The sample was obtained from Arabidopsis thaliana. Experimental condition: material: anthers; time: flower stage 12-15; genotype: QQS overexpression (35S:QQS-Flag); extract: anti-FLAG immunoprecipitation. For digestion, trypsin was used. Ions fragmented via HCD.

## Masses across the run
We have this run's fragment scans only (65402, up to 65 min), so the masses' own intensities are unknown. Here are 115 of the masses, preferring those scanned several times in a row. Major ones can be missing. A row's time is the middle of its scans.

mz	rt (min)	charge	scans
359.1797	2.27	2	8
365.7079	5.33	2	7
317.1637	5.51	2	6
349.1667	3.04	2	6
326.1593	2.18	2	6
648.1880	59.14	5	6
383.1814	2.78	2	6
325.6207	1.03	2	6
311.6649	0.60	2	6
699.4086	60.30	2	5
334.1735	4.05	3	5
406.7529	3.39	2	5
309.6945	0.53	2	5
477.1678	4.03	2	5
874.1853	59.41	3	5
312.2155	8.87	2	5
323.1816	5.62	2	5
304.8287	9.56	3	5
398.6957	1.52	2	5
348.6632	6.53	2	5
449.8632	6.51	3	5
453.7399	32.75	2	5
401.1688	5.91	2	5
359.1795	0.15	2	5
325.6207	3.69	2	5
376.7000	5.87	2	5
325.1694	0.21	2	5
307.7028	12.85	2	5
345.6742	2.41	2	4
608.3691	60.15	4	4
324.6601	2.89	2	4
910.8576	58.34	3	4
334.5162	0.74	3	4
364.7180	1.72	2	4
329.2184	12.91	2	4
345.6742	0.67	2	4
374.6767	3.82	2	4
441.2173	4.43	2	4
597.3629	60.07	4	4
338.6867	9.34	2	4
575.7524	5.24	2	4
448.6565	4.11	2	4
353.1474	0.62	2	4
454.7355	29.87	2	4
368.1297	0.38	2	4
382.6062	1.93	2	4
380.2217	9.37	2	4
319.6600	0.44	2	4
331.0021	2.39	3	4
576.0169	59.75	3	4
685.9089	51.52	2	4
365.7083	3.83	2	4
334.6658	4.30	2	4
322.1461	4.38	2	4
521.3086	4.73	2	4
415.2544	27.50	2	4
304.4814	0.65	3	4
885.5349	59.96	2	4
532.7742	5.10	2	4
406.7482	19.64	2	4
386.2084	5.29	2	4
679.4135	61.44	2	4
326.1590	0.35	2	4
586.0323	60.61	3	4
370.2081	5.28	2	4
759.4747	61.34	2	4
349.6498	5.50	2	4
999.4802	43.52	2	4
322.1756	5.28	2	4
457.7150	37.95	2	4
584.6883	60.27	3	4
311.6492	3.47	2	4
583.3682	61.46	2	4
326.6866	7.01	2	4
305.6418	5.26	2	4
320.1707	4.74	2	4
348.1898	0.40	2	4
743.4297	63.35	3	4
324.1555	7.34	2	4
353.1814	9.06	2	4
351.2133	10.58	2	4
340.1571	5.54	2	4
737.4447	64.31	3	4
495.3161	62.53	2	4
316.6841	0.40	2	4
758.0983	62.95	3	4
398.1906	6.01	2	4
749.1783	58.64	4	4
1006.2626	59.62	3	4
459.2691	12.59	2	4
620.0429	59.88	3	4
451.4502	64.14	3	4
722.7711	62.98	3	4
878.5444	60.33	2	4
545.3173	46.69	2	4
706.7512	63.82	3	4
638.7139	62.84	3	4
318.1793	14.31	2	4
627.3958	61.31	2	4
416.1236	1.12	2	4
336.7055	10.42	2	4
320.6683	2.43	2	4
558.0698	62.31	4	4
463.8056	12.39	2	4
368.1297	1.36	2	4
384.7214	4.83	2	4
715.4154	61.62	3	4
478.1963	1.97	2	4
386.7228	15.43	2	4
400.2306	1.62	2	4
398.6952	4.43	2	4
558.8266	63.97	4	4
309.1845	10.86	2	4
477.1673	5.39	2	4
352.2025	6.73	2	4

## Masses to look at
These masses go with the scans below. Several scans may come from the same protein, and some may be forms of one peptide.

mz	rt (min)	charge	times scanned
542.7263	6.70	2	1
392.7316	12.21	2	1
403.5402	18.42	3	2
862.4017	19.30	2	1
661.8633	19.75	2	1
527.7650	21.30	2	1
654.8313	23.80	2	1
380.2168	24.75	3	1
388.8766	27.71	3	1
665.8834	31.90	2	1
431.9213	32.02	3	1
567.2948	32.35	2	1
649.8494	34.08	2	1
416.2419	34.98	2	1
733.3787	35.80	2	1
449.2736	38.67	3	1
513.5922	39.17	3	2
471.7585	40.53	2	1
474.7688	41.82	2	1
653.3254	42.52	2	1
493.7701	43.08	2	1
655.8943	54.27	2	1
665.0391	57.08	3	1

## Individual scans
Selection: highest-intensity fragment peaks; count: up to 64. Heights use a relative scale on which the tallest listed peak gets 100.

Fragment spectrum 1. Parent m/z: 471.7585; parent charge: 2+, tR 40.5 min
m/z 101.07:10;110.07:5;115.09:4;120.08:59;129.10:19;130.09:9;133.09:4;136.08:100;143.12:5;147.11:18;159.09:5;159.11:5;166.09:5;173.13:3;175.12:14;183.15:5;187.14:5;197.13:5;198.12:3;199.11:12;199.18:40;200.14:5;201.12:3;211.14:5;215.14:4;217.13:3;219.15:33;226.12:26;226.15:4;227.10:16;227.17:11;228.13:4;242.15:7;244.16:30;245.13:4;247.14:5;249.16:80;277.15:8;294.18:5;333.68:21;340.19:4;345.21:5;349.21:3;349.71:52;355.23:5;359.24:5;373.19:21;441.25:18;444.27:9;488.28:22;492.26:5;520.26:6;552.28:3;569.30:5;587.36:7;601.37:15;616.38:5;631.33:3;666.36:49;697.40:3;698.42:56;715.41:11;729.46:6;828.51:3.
Fragment annotation: [(147.11, "y1+"), (294.18, "y2+"), (441.25, "y3+"), (569.30, "y4+"), (666.36, "y5+"), (333.68, "y5++"), (277.15, "b2+"), (129.10, "y1-H2O+"), (130.09, "y1-NH3+"), (552.28, "y4-NH3+"), (631.33, "b5-H2O+"), (249.16, "a2+"), (183.15, "internal-LP-CO"), (198.12, "internal-PQ-CO"), (211.14, "internal-LP"), (226.12, "internal-PQ"), (373.19, "internal-PQF"), (520.26, "internal-PQFF"), (101.07, "immonium Q"), (120.08, "immonium F"), (136.08, "immonium Y")]
Match: YLPQFFK
P(correct): 85%
Other candidates: n/a
Protein: Trafficking protein particle complex subunit 13 (AN1_LOCUS11328, A0A654F2Y3)

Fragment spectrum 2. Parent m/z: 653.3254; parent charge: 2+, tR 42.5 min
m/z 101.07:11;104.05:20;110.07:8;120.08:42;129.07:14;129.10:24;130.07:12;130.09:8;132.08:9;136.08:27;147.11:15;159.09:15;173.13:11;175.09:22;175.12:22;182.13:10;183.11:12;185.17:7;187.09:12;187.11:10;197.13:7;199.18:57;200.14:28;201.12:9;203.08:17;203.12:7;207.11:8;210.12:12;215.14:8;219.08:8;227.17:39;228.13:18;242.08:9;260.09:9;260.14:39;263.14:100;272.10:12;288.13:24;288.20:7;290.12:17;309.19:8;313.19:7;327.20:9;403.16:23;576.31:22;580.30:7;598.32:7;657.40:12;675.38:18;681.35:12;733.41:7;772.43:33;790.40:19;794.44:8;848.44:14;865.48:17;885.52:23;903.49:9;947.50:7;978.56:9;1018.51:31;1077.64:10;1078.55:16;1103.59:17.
Fragment annotation: [(175.12, "y1+"), (576.31, "y6+"), (675.38, "y7+"), (790.40, "y8+"), (903.49, "y9+"), (1018.51, "y10+"), (288.13, "b2+"), (403.16, "b3+"), (260.14, "a2+"), (228.13, "internal-GGL"), (327.20, "internal-VGGL"), (159.09, "immonium W")]
Match: TWDLDVGGLSSR
P(correct): 99%
Other candidates: n/a
Protein: DUF7705 domain-containing protein (At2g47010, A0A654F3W9)

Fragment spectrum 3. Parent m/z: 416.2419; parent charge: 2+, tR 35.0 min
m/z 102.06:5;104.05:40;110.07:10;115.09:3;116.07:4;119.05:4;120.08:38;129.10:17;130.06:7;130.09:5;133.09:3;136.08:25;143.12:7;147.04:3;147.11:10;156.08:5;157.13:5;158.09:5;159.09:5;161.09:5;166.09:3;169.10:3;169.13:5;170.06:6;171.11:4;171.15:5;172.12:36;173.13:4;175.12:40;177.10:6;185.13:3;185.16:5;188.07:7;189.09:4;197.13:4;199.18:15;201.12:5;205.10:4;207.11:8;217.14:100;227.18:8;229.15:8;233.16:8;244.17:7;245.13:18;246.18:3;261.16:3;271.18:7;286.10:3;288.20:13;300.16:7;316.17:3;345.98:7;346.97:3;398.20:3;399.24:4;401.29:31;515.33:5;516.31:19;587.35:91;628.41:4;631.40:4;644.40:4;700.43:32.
Fragment annotation: [(175.12, "y1+"), (288.20, "y2+"), (401.29, "y3+"), (516.31, "y4+"), (587.35, "y5+"), (700.43, "y6+"), (245.13, "b2+"), (316.17, "b3+"), (158.09, "y1-NH3+"), (271.18, "y2-NH3+"), (217.14, "a2+"), (157.13, "internal-LA-CO"), (185.13, "internal-LA"), (199.18, "internal-IL-CO"), (227.18, "internal-IL"), (104.05, "immonium M")]
Match: MLADILR
P(correct): 99%
Other candidates: n/a
Protein: Probable fructokinase-7 (At5g51830, Q9FLH8)

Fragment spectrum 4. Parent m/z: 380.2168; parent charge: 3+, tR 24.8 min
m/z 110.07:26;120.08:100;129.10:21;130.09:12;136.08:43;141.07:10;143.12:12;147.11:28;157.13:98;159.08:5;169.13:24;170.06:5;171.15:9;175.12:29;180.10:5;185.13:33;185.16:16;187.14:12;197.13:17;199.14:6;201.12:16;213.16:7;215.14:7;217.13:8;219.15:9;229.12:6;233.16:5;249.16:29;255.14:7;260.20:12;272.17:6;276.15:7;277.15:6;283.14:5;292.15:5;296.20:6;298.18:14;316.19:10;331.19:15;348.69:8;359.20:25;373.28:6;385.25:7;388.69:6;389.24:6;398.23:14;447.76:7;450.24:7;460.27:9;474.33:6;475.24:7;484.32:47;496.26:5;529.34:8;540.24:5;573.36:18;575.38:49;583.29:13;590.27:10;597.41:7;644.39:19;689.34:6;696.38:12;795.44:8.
Fragment annotation: [(175.12, "y1+"), (359.20, "y3+"), (180.10, "y3++"), (496.26, "y4+"), (583.29, "y5+"), (292.15, "y5++"), (696.38, "y6+"), (348.69, "y6++"), (795.44, "y7+"), (398.23, "y7++"), (447.76, "y8++"), (331.19, "y9+++"), (283.14, "y5-H2O++"), (217.13, "a2+"), (296.20, "internal-PVV"), (110.07, "immonium H"), (120.08, "immonium F")]
Match: FPVVLSHPSR
P(correct): 98%
Other candidates: n/a
Protein: E3 ubiquitin-protein ligase UPL3 (UPL3, Q6WWW4)

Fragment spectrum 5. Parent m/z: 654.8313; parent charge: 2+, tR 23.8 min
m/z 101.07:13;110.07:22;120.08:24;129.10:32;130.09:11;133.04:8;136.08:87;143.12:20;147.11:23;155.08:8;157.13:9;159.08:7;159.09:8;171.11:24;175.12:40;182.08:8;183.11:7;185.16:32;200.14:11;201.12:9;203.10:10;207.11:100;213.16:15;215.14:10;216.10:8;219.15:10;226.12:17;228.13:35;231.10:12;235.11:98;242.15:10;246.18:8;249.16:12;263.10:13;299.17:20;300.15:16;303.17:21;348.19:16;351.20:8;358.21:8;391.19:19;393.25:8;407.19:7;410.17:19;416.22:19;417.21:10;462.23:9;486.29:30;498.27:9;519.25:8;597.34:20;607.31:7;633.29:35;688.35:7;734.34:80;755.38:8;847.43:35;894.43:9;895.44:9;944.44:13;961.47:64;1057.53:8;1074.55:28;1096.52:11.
Fragment annotation: [(175.12, "y1+"), (391.19, "y3+"), (519.25, "y4+"), (633.29, "y5+"), (734.34, "y6+"), (847.43, "y7+"), (961.47, "y8+"), (1074.55, "y9+"), (235.11, "b2+"), (348.19, "b3+"), (462.23, "b4+"), (944.44, "y8-NH3+"), (1057.53, "y9-NH3+"), (207.11, "a2+"), (200.14, "internal-LN-CO"), (215.14, "internal-LT"), (216.10, "internal-TN"), (228.13, "internal-LN"), (101.07, "immonium Q"), (136.08, "immonium Y")]
Match: AYLNLTNQTDR
P(correct): 99%
Other candidates: n/a
Protein: Trafficking protein particle complex subunit 13 (AN1_LOCUS11328, A0A654F2Y3)

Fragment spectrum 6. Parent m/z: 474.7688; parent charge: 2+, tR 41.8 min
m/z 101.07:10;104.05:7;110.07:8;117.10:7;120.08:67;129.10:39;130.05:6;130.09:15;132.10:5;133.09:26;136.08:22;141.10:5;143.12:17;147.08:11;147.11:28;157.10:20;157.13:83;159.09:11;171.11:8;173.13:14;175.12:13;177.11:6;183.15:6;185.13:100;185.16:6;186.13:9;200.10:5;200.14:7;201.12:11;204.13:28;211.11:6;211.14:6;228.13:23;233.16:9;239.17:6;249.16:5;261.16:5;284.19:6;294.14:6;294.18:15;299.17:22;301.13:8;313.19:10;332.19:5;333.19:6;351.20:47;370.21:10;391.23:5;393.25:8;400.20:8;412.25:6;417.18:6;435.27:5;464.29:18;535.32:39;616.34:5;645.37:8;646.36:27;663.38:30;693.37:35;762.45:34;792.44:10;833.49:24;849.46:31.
Fragment annotation: [(147.11, "y1+"), (294.18, "y2+"), (393.25, "y3+"), (693.37, "y6+"), (792.44, "y7+"), (849.46, "y8+"), (157.10, "b2+"), (313.19, "b4+"), (370.21, "b5+"), (130.09, "y1-NH3+"), (129.10, "a2+"), (301.13, "internal-GGW"), (400.20, "internal-VGGW"), (120.08, "immonium F"), (159.09, "immonium W")]
Match: VGVGGWVFK
P(correct): 99%
Other candidates: n/a
Protein: DUF7705 domain-containing protein (At2g47010, A0A654F3W9)
Likely interfering peptide: LAVQALFGK, charge 2, m/z 473.79; its peaks: b2+ 185.13, y2+ 204.13, b3+ 284.19, y3+ 351.20, b4+ 412.25, y4+ 464.29, y5+ 535.32, y6+ 663.38, y7+ 762.45, y8+ 833.49

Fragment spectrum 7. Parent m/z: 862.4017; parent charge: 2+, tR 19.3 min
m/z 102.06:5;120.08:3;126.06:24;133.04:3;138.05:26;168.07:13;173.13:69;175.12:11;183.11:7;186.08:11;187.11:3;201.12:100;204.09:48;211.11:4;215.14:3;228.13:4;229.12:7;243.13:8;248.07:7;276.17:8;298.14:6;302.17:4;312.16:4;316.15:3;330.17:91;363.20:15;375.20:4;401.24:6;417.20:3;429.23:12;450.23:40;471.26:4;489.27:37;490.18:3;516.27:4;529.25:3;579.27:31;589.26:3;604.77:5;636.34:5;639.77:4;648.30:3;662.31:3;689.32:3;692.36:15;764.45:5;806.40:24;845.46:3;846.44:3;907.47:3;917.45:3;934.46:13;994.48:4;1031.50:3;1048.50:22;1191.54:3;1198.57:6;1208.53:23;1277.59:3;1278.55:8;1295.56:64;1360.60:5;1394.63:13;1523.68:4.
Fragment annotation: [(175.12, "y1+"), (276.17, "y2+"), (363.20, "y3+"), (450.23, "y4+"), (579.27, "y5+"), (692.36, "y6+"), (806.40, "y7+"), (934.46, "y8+"), (1048.50, "y9+"), (1208.53, "y10+"), (604.77, "y10++"), (1295.56, "y11+"), (1394.63, "y12+"), (1523.68, "y13+"), (201.12, "b2+"), (330.17, "b3+"), (429.23, "b4+"), (516.27, "b5+"), (1278.55, "y11-NH3+"), (639.77, "y11-NH3++"), (183.11, "b2-H2O+"), (312.16, "b3-H2O+"), (173.13, "a2+"), (302.17, "a3+"), (401.24, "a4+"), (187.11, "internal-VS"), (211.11, "internal-EV-H2O"), (215.14, "internal-LE-CO"), (228.13, "internal-NL"), (229.12, "internal-EV"), (243.13, "internal-LE"), (248.07, "internal-SC[+57.0215]"), (298.14, "internal-EVS-H2O"), (316.15, "internal-EVS"), (417.20, "internal-LESS"), (102.06, "immonium E"), (133.04, "immonium C(cam)")]
Match: SLEVSC[+57.0215]NQNLESSTR
P(correct): 99%
Other candidates: n/a
Protein: ARM repeat superfamily protein (IMB4, Q8W498)

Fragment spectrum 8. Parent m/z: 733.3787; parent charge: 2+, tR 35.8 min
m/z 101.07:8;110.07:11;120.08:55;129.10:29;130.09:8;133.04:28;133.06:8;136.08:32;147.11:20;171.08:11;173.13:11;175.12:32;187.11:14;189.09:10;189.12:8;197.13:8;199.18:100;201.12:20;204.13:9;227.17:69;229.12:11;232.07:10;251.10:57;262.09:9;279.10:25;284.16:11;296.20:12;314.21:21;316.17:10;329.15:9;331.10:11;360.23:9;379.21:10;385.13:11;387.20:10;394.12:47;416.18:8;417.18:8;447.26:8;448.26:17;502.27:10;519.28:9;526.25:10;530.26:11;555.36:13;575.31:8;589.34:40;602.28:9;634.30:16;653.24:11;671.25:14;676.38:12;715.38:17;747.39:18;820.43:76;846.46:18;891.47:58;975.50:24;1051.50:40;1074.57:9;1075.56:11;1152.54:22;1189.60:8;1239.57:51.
Fragment annotation: [(175.12, "y1+"), (379.21, "y3+"), (589.34, "y5+"), (676.38, "y6+"), (820.43, "y8+"), (891.47, "y9+"), (1051.50, "y10+"), (526.25, "y10++"), (1152.54, "y11+"), (1239.57, "y12+"), (227.17, "b2+"), (314.21, "b3+"), (715.38, "y7-H2O+"), (296.20, "b3-H2O+"), (199.18, "a2+"), (171.08, "internal-ST-H2O"), (173.13, "internal-LS-CO"), (189.09, "internal-ST"), (201.12, "internal-LS"), (232.07, "internal-C[+57.0215]A"), (262.09, "internal-TC[+57.0215]"), (329.15, "internal-SGSP"), (120.08, "immonium F"), (133.04, "immonium C(cam)")]
Match: LLSTC[+57.0215]ASGSPLGFR
P(correct): 99%
Other candidates: n/a
Protein: E3 ubiquitin-protein ligase UPL3 (UPL3, Q6WWW4)

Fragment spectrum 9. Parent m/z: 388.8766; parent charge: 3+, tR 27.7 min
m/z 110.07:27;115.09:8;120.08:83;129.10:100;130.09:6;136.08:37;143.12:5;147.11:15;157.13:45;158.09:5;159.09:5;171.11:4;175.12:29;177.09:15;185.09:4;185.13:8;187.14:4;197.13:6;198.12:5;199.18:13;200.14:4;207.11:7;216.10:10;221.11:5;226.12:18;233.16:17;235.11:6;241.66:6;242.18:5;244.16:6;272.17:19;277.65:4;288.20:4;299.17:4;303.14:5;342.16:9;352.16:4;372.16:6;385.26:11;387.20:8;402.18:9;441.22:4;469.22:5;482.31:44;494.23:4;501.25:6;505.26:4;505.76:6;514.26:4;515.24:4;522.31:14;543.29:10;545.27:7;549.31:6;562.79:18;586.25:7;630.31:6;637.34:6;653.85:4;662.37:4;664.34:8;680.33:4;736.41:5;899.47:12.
Fragment annotation: [(175.12, "y1+"), (288.20, "y2+"), (385.26, "y3+"), (482.31, "y4+"), (241.66, "y4++"), (299.17, "y5++"), (185.09, "b2+"), (469.22, "b4+"), (235.11, "b4++"), (342.16, "b6++"), (158.09, "y1-NH3+"), (441.22, "a4+"), (352.16, "internal-HVD"), (372.16, "internal-SFH"), (110.07, "immonium H"), (120.08, "immonium F")]
Match: PSFHVDPPLR
P(correct): 99%
Other candidates: n/a
Protein: Trafficking protein particle complex subunit 13 (AN1_LOCUS11328, A0A654F2Y3)

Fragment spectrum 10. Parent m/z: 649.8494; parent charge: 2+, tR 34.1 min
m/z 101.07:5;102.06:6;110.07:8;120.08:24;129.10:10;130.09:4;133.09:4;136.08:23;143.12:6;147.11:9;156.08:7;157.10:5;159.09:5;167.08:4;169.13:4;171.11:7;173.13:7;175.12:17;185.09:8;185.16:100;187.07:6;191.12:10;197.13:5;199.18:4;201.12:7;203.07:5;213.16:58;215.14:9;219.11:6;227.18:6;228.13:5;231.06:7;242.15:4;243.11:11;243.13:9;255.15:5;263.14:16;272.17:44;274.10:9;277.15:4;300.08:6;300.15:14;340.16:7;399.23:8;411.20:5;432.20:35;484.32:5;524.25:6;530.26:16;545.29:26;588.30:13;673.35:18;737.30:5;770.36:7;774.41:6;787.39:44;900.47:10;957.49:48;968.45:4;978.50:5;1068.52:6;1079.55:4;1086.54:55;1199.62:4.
Fragment annotation: [(175.12, "y1+"), (272.17, "y2+"), (432.20, "y3+"), (545.29, "y4+"), (673.35, "y5+"), (787.39, "y6+"), (900.47, "y7+"), (957.49, "y8+"), (1086.54, "y9+"), (1199.62, "y10+"), (213.16, "b2+"), (399.23, "b4+"), (255.15, "y2-NH3+"), (770.36, "y6-NH3+"), (1068.52, "y9-H2O+"), (185.16, "a2+"), (143.12, "internal-GL-CO"), (171.11, "internal-GL"), (187.07, "internal-EG"), (215.14, "internal-LE-CO"), (228.13, "internal-LN"), (242.15, "internal-QL"), (243.11, "internal-NQ"), (243.13, "internal-LE"), (300.15, "internal-LEG"), (101.07, "immonium Q"), (102.06, "immonium E")]
Match: VLEGLNQLC[+57.0215]PR
P(correct): 99%
Other candidates: n/a
Protein: E3 ubiquitin-protein ligase UPL3 (UPL3, Q6WWW4)

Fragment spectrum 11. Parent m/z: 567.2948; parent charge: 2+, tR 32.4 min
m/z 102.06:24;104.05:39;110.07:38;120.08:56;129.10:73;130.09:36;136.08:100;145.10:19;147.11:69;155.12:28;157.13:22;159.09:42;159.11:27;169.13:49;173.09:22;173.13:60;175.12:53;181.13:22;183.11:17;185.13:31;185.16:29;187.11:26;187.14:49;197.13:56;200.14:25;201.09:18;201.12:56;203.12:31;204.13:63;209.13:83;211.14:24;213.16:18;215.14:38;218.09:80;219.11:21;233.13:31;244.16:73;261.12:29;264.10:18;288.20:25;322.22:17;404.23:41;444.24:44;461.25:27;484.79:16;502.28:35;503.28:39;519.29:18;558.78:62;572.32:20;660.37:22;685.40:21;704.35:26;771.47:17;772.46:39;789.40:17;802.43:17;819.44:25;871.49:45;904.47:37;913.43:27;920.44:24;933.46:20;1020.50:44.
Fragment annotation: [(147.11, "y1+"), (404.23, "y3+"), (933.46, "y8+"), (1020.50, "y9+"), (201.12, "b2+"), (129.10, "y1-H2O+"), (130.09, "y1-NH3+"), (200.14, "y2-H2O+"), (183.11, "b2-H2O+"), (173.13, "a2+"), (558.78, "precursor-NH3++"), (159.09, "immonium W")]
Match: ISDSDLVWAK
P(correct): 90%
Other candidates: n/a
Protein: PWWP domain-containing protein 2 (PDP2, Q9SF36)

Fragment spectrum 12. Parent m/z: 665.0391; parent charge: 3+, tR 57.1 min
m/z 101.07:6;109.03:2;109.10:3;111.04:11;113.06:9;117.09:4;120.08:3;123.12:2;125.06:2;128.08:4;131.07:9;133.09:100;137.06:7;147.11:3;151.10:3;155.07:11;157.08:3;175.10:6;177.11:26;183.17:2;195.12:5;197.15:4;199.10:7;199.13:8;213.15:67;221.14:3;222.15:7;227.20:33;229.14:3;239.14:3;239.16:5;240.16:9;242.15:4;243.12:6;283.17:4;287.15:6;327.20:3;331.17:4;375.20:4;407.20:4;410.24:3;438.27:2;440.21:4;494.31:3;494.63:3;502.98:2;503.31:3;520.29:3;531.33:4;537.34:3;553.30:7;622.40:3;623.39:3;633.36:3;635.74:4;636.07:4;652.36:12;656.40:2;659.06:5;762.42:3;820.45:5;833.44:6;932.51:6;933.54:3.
Fragment annotation: [(147.11, "y1+"), (407.20, "y3+"), (520.29, "y4+"), (633.36, "y5+"), (833.44, "y7+"), (932.51, "y8+"), (440.21, "b4+"), (553.30, "b5+"), (652.36, "b6+"), (820.45, "b8+"), (933.54, "b9+"), (101.07, "immonium Q")]
Match: DPQVLVPALQVAEILMEK
P(correct): 90%
Other candidates: n/a
Protein: E3 ubiquitin-protein ligase UPL3 (UPL3, Q6WWW4)

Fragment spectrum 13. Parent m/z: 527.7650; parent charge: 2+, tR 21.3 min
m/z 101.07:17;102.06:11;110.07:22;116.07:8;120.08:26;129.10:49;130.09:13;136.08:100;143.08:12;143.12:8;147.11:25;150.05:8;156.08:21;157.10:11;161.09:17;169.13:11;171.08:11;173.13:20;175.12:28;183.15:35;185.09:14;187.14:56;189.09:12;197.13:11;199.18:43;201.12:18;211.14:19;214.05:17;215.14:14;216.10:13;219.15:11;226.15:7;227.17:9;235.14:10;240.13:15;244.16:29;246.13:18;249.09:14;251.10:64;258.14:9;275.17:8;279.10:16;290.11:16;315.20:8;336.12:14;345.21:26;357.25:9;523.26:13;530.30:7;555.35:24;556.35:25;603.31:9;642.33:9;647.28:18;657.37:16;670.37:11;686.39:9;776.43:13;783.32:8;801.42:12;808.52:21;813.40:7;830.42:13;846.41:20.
Fragment annotation: [(147.11, "y1+"), (275.17, "y2+"), (556.35, "y5+"), (776.43, "y7+"), (279.10, "b2+"), (336.12, "b3+"), (129.10, "y1-H2O+"), (130.09, "y1-NH3+"), (258.14, "y2-NH3+"), (251.10, "a2+"), (101.07, "immonium Q"), (136.08, "immonium Y")]
Match: DYGYPAIQK
P(correct): 98%
Other candidates: n/a
Protein: ARM repeat superfamily protein (IMB4, Q8W498)

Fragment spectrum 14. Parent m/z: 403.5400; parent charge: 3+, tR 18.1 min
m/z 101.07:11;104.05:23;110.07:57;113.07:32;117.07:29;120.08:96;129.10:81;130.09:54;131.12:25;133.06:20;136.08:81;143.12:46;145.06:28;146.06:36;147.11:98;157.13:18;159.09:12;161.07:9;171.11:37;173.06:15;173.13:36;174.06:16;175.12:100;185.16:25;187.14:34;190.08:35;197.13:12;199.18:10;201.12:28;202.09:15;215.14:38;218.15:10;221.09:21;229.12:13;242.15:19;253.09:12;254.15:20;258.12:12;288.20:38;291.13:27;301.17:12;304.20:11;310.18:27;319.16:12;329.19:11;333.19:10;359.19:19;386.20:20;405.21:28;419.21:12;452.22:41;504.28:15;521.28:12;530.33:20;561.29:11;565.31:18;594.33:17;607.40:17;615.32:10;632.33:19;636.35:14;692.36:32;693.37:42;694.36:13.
Fragment annotation: [(147.11, "y1+"), (310.18, "y2+"), (419.21, "y6++"), (561.29, "y10++"), (145.06, "b2+"), (202.09, "b3+"), (129.10, "y1-H2O+"), (130.09, "y1-NH3+"), (117.07, "a2+"), (110.07, "immonium H"), (136.08, "immonium Y")]
Match: SGGGIHNYLYK
P(correct): 99%
Other candidates: n/a
Protein: Trafficking protein particle complex subunit 13 (AN1_LOCUS11328, A0A654F2Y3)

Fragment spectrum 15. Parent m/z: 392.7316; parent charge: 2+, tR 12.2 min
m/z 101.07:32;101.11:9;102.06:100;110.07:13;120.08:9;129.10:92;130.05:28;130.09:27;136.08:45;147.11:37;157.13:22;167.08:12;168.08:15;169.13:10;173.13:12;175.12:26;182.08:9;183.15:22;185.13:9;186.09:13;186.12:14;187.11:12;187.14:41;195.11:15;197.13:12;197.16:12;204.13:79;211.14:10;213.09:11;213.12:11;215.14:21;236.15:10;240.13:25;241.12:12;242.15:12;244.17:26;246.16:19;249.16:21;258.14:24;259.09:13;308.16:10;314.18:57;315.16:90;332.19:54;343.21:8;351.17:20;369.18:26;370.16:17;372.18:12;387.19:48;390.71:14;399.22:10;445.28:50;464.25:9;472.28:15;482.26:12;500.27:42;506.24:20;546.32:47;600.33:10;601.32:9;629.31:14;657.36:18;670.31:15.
Fragment annotation: no assignments
Match: no peptide assigned
A peptide near this m/z would explain some peaks: KEELETLQGK, charge 3, m/z 392.22; its peaks: y1+ 147.11, y2+ 204.13, b2+ 258.14, y3+ 332.19, b3+ 387.19, y4+ 445.28, b4+ 500.27, y5+ 546.32, b5+ 629.31

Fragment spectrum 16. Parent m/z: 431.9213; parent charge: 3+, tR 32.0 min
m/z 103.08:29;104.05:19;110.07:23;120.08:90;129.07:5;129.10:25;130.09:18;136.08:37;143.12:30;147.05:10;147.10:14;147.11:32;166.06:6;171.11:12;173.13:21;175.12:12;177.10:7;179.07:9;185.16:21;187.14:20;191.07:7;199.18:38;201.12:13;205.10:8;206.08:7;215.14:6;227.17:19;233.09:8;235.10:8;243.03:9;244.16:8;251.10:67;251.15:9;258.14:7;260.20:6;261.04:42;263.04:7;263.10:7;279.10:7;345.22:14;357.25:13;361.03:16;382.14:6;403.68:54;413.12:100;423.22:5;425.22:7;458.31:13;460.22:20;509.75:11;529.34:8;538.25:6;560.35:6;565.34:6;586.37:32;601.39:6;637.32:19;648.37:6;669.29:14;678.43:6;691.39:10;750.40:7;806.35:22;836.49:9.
Fragment annotation: [(147.11, "y1+"), (260.20, "y2+"), (357.25, "y3+"), (565.34, "y5+"), (678.43, "y6+"), (836.49, "y8+"), (201.12, "b2+"), (129.10, "y1-H2O+"), (130.09, "y1-NH3+"), (173.13, "a2+"), (110.07, "immonium H")]
Match: LSSGLSALAHPLK
P(correct): 90%
Other candidates: n/a
Protein: E3 ubiquitin-protein ligase UPL3 (UPL3, Q6WWW4)

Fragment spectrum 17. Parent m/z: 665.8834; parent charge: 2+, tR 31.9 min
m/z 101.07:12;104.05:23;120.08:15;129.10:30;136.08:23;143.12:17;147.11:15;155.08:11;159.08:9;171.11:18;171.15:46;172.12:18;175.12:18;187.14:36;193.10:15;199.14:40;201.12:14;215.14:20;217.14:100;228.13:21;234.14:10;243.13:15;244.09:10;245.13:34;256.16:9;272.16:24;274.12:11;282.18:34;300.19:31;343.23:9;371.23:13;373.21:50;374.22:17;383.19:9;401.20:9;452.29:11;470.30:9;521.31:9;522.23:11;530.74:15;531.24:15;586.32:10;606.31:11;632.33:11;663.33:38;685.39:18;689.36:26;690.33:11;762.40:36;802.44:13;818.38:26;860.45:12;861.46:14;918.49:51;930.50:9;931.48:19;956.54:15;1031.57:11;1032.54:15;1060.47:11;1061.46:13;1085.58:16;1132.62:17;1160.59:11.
Fragment annotation: [(147.11, "y1+"), (234.14, "y2+"), (606.31, "y6+"), (663.33, "y7+"), (762.40, "y8+"), (861.46, "y9+"), (918.49, "y10+"), (1031.57, "y11+"), (1132.62, "y12+"), (199.14, "b2+"), (300.19, "b3+"), (470.30, "b5+"), (129.10, "y1-H2O+"), (282.18, "b3-H2O+"), (452.29, "b5-H2O+"), (171.15, "a2+"), (256.16, "internal-GVV"), (272.16, "internal-TIG")]
Match: VVTIGVVGGSDLSK
P(correct): 99%
Other candidates: n/a
Protein: Phosphomannomutase (PMM, O80840)
Likely interfering peptide: VAGATADILDAASR, charge 2, m/z 665.86; its peaks: b2+ 171.11, y1+ 175.12, b3+ 228.13, y6+ 632.33, y8+ 860.45, y9+ 931.48, y12+ 1160.59

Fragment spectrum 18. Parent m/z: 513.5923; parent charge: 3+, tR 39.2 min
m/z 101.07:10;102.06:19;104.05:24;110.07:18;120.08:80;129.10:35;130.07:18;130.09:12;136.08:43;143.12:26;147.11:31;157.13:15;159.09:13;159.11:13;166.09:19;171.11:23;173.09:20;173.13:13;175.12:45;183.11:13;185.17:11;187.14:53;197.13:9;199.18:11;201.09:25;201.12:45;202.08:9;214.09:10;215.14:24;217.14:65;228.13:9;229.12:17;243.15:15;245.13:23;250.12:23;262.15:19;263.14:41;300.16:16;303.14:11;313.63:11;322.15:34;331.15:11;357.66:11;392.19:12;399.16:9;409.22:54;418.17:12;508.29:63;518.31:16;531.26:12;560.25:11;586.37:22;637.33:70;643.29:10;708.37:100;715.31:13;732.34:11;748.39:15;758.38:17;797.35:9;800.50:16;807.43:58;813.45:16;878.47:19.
Fragment annotation: no assignments
Match: none found

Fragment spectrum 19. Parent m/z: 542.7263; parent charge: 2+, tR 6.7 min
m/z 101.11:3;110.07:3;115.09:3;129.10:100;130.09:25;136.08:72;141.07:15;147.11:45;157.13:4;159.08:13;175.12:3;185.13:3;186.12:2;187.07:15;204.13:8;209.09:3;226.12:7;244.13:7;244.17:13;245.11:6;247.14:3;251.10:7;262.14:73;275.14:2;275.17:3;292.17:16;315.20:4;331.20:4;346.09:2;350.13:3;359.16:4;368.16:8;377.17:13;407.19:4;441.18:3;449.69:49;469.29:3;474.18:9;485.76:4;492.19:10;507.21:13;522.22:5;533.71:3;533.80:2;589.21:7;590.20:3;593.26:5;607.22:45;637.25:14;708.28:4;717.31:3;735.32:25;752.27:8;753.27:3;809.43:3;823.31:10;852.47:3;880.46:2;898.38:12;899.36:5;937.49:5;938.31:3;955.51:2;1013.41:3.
Fragment annotation: [(147.11, "y1+"), (262.14, "y2+"), (377.17, "y3+"), (492.19, "y4+"), (607.22, "y5+"), (593.26, "b5+"), (708.28, "b6+"), (823.31, "b7+"), (129.10, "y1-H2O+"), (130.09, "y1-NH3+"), (244.13, "y2-H2O+"), (245.11, "y2-NH3+"), (359.16, "y3-H2O+"), (474.18, "y4-H2O+"), (589.21, "y5-H2O+"), (101.11, "a1+"), (346.09, "internal-DDD")]
Match: KTM[+15.9949]TDDDDK
P(correct): 98%
Other candidates: n/a
Protein: ARM repeat superfamily protein (IMB4, Q8W498)

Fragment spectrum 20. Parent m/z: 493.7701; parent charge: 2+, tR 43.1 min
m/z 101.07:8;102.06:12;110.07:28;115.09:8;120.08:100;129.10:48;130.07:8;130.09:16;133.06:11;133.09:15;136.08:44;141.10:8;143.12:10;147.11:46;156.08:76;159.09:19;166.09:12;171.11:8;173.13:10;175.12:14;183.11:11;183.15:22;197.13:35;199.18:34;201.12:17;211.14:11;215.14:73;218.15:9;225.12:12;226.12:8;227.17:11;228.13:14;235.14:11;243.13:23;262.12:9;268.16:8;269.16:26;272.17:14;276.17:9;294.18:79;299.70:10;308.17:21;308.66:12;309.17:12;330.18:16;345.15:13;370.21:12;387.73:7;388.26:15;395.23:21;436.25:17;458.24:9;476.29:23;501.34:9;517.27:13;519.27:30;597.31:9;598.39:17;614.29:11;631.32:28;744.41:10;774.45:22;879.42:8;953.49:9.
Fragment annotation: [(156.08, "y1+"), (269.16, "y2+"), (370.21, "y3+"), (517.27, "y4+"), (631.32, "y5+"), (744.41, "y6+"), (243.13, "b2+"), (614.29, "y5-NH3+"), (225.12, "b2-H2O+"), (102.06, "a1+"), (215.14, "a2+"), (110.07, "immonium H"), (120.08, "immonium F")]
Match: ELINFTLH
P(correct): 99%
Other candidates: n/a
Protein: Phosphomannomutase (PMM, O80840)

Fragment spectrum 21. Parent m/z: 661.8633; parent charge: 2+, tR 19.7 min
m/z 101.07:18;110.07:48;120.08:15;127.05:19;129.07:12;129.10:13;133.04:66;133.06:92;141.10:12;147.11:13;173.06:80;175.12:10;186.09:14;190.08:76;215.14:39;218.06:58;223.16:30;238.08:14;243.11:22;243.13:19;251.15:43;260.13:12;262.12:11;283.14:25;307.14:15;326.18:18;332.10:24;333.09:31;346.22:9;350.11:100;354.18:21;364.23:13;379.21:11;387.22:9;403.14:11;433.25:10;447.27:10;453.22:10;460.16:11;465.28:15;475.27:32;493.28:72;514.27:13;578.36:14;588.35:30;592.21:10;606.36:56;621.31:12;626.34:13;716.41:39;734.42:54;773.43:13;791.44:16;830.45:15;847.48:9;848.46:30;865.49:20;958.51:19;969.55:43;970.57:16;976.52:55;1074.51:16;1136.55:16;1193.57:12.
Fragment annotation: [(175.12, "y1+"), (588.35, "y6+"), (969.55, "y10+"), (626.34, "y14++"), (283.14, "b4+"), (354.18, "b5+"), (141.10, "a2+"), (326.18, "a5+")]
Match: APGGAPANVAVGVSR
P(correct): 90%
Other candidates: n/a
Protein: Probable fructokinase-7 (At5g51830, Q9FLH8)

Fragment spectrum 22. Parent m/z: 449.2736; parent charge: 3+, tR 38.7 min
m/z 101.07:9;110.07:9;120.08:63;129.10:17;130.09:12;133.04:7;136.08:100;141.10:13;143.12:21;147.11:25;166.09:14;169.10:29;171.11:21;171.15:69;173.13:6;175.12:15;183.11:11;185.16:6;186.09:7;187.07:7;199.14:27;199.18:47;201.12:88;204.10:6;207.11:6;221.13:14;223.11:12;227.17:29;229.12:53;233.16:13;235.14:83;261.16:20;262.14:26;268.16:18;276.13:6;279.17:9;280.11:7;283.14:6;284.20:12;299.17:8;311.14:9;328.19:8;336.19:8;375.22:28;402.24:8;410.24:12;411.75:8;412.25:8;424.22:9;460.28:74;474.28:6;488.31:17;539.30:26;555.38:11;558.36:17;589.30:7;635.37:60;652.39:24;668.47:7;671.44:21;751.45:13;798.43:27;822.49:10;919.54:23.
Fragment annotation: [(175.12, "y1+"), (402.24, "y3+"), (539.30, "y4+"), (652.39, "y5+"), (751.45, "y6+"), (822.49, "y7+"), (411.75, "y7++"), (919.54, "y8+"), (460.28, "y8++"), (199.14, "b2+"), (328.19, "b3+"), (171.15, "a2+"), (268.16, "internal-VPA"), (284.20, "internal-AVI"), (110.07, "immonium H"), (412.25, "y7++ iso1")]
Match: VVEVPAVIHLNR
P(correct): 90%
Other candidates: n/a
Protein: Trafficking protein particle complex subunit 13 (AN1_LOCUS11328, A0A654F2Y3)

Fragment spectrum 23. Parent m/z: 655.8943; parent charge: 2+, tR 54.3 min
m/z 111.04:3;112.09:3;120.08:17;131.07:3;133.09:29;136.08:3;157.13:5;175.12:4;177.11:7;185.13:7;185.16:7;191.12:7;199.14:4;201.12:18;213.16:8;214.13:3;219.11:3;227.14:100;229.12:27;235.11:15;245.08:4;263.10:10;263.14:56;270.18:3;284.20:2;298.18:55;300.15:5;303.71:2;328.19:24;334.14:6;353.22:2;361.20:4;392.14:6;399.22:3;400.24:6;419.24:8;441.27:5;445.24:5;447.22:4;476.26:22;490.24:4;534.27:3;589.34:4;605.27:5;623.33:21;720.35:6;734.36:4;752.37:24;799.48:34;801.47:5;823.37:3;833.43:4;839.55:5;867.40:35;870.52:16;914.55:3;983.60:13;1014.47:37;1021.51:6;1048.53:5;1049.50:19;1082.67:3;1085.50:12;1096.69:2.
Fragment annotation: [(175.12, "y1+"), (419.24, "y3+"), (589.34, "y5+"), (799.48, "y7+"), (400.24, "y7++"), (870.52, "y8+"), (983.60, "y9+"), (1082.67, "y10+"), (229.12, "b2+"), (328.19, "b3+"), (441.27, "b4+"), (201.12, "a2+"), (284.20, "internal-VLA"), (112.09, "immonium R-NH3"), (120.08, "immonium F")]
Match: DIVLAPLGLFPR
P(correct): 98%
Other candidates: n/a
Protein: E3 ubiquitin-protein ligase UPL3 (UPL3, Q6WWW4)

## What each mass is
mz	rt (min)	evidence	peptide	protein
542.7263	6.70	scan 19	KTM[+15.9949]TDDDDK	IMB4
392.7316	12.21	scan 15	unlabelled	-
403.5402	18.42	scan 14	SGGGIHNYLYK	Trafficking protein particle complex subunit 13 (A0A654F2Y3)
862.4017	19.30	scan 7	SLEVSC[+57.0215]NQNLESSTR	IMB4
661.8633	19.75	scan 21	APGGAPANVAVGVSR	At5g51830
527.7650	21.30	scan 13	DYGYPAIQK	IMB4
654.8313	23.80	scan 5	AYLNLTNQTDR	Trafficking protein particle complex subunit 13 (A0A654F2Y3)
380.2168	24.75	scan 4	FPVVLSHPSR	UPL3
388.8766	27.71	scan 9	PSFHVDPPLR	Trafficking protein particle complex subunit 13 (A0A654F2Y3)
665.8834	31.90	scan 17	VVTIGVVGGSDLSK	PMM
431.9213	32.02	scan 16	LSSGLSALAHPLK	UPL3
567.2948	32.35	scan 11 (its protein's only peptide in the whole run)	ISDSDLVWAK	PDP2 (rests on one peptide)
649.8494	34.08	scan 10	VLEGLNQLC[+57.0215]PR	UPL3
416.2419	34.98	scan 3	MLADILR	At5g51830
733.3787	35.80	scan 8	LLSTC[+57.0215]ASGSPLGFR	UPL3
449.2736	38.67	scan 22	VVEVPAVIHLNR	Trafficking protein particle complex subunit 13 (A0A654F2Y3)
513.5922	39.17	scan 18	unlabelled	-
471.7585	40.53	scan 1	YLPQFFK	Trafficking protein particle complex subunit 13 (A0A654F2Y3)
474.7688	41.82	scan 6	VGVGGWVFK	DUF7705 domain-containing protein (A0A654F3W9)
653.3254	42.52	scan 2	TWDLDVGGLSSR	DUF7705 domain-containing protein (A0A654F3W9)
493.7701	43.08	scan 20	ELINFTLH	PMM
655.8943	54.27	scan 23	DIVLAPLGLFPR	UPL3
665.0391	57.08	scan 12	DPQVLVPALQVAEILMEK	UPL3

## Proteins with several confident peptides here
- Scans 1, 5, 9, 14 and 22: 5 peptides of Trafficking protein particle complex subunit 13 (AN1_LOCUS11328, A0A654F2Y3). These scans cover residues 24-33, 211-217, 296-306, 361-372 and 376-386 of its 468 residues.
- Scans 2 and 6: 2 peptides of DUF7705 domain-containing protein (At2g47010, A0A654F3W9). These scans cover residues 235-243 and 437-448 of its 493 residues.
- Scans 3 and 21: 2 peptides of Probable fructokinase-7 (At5g51830, Q9FLH8). These scans cover residues 52-66 and 85-91 of its 343 residues.
- Scans 4, 8, 10, 12, 16 and 23: 6 peptides of E3 ubiquitin-protein ligase UPL3 (UPL3, Q6WWW4). These scans cover residues 438-451, 617-634, 896-905, 913-925, 1341-1351 and 1560-1571 of its 1888 residues.
- Scans 7, 13 and 19: 3 peptides of ARM repeat superfamily protein (IMB4, Q8W498). These scans cover residues 252-266, 727-735 and 751-759 of its 1048 residues.
- Scans 17 and 20: 2 peptides of Phosphomannomutase (PMM, O80840). These scans cover residues 39-52 and 99-106 of its 246 residues.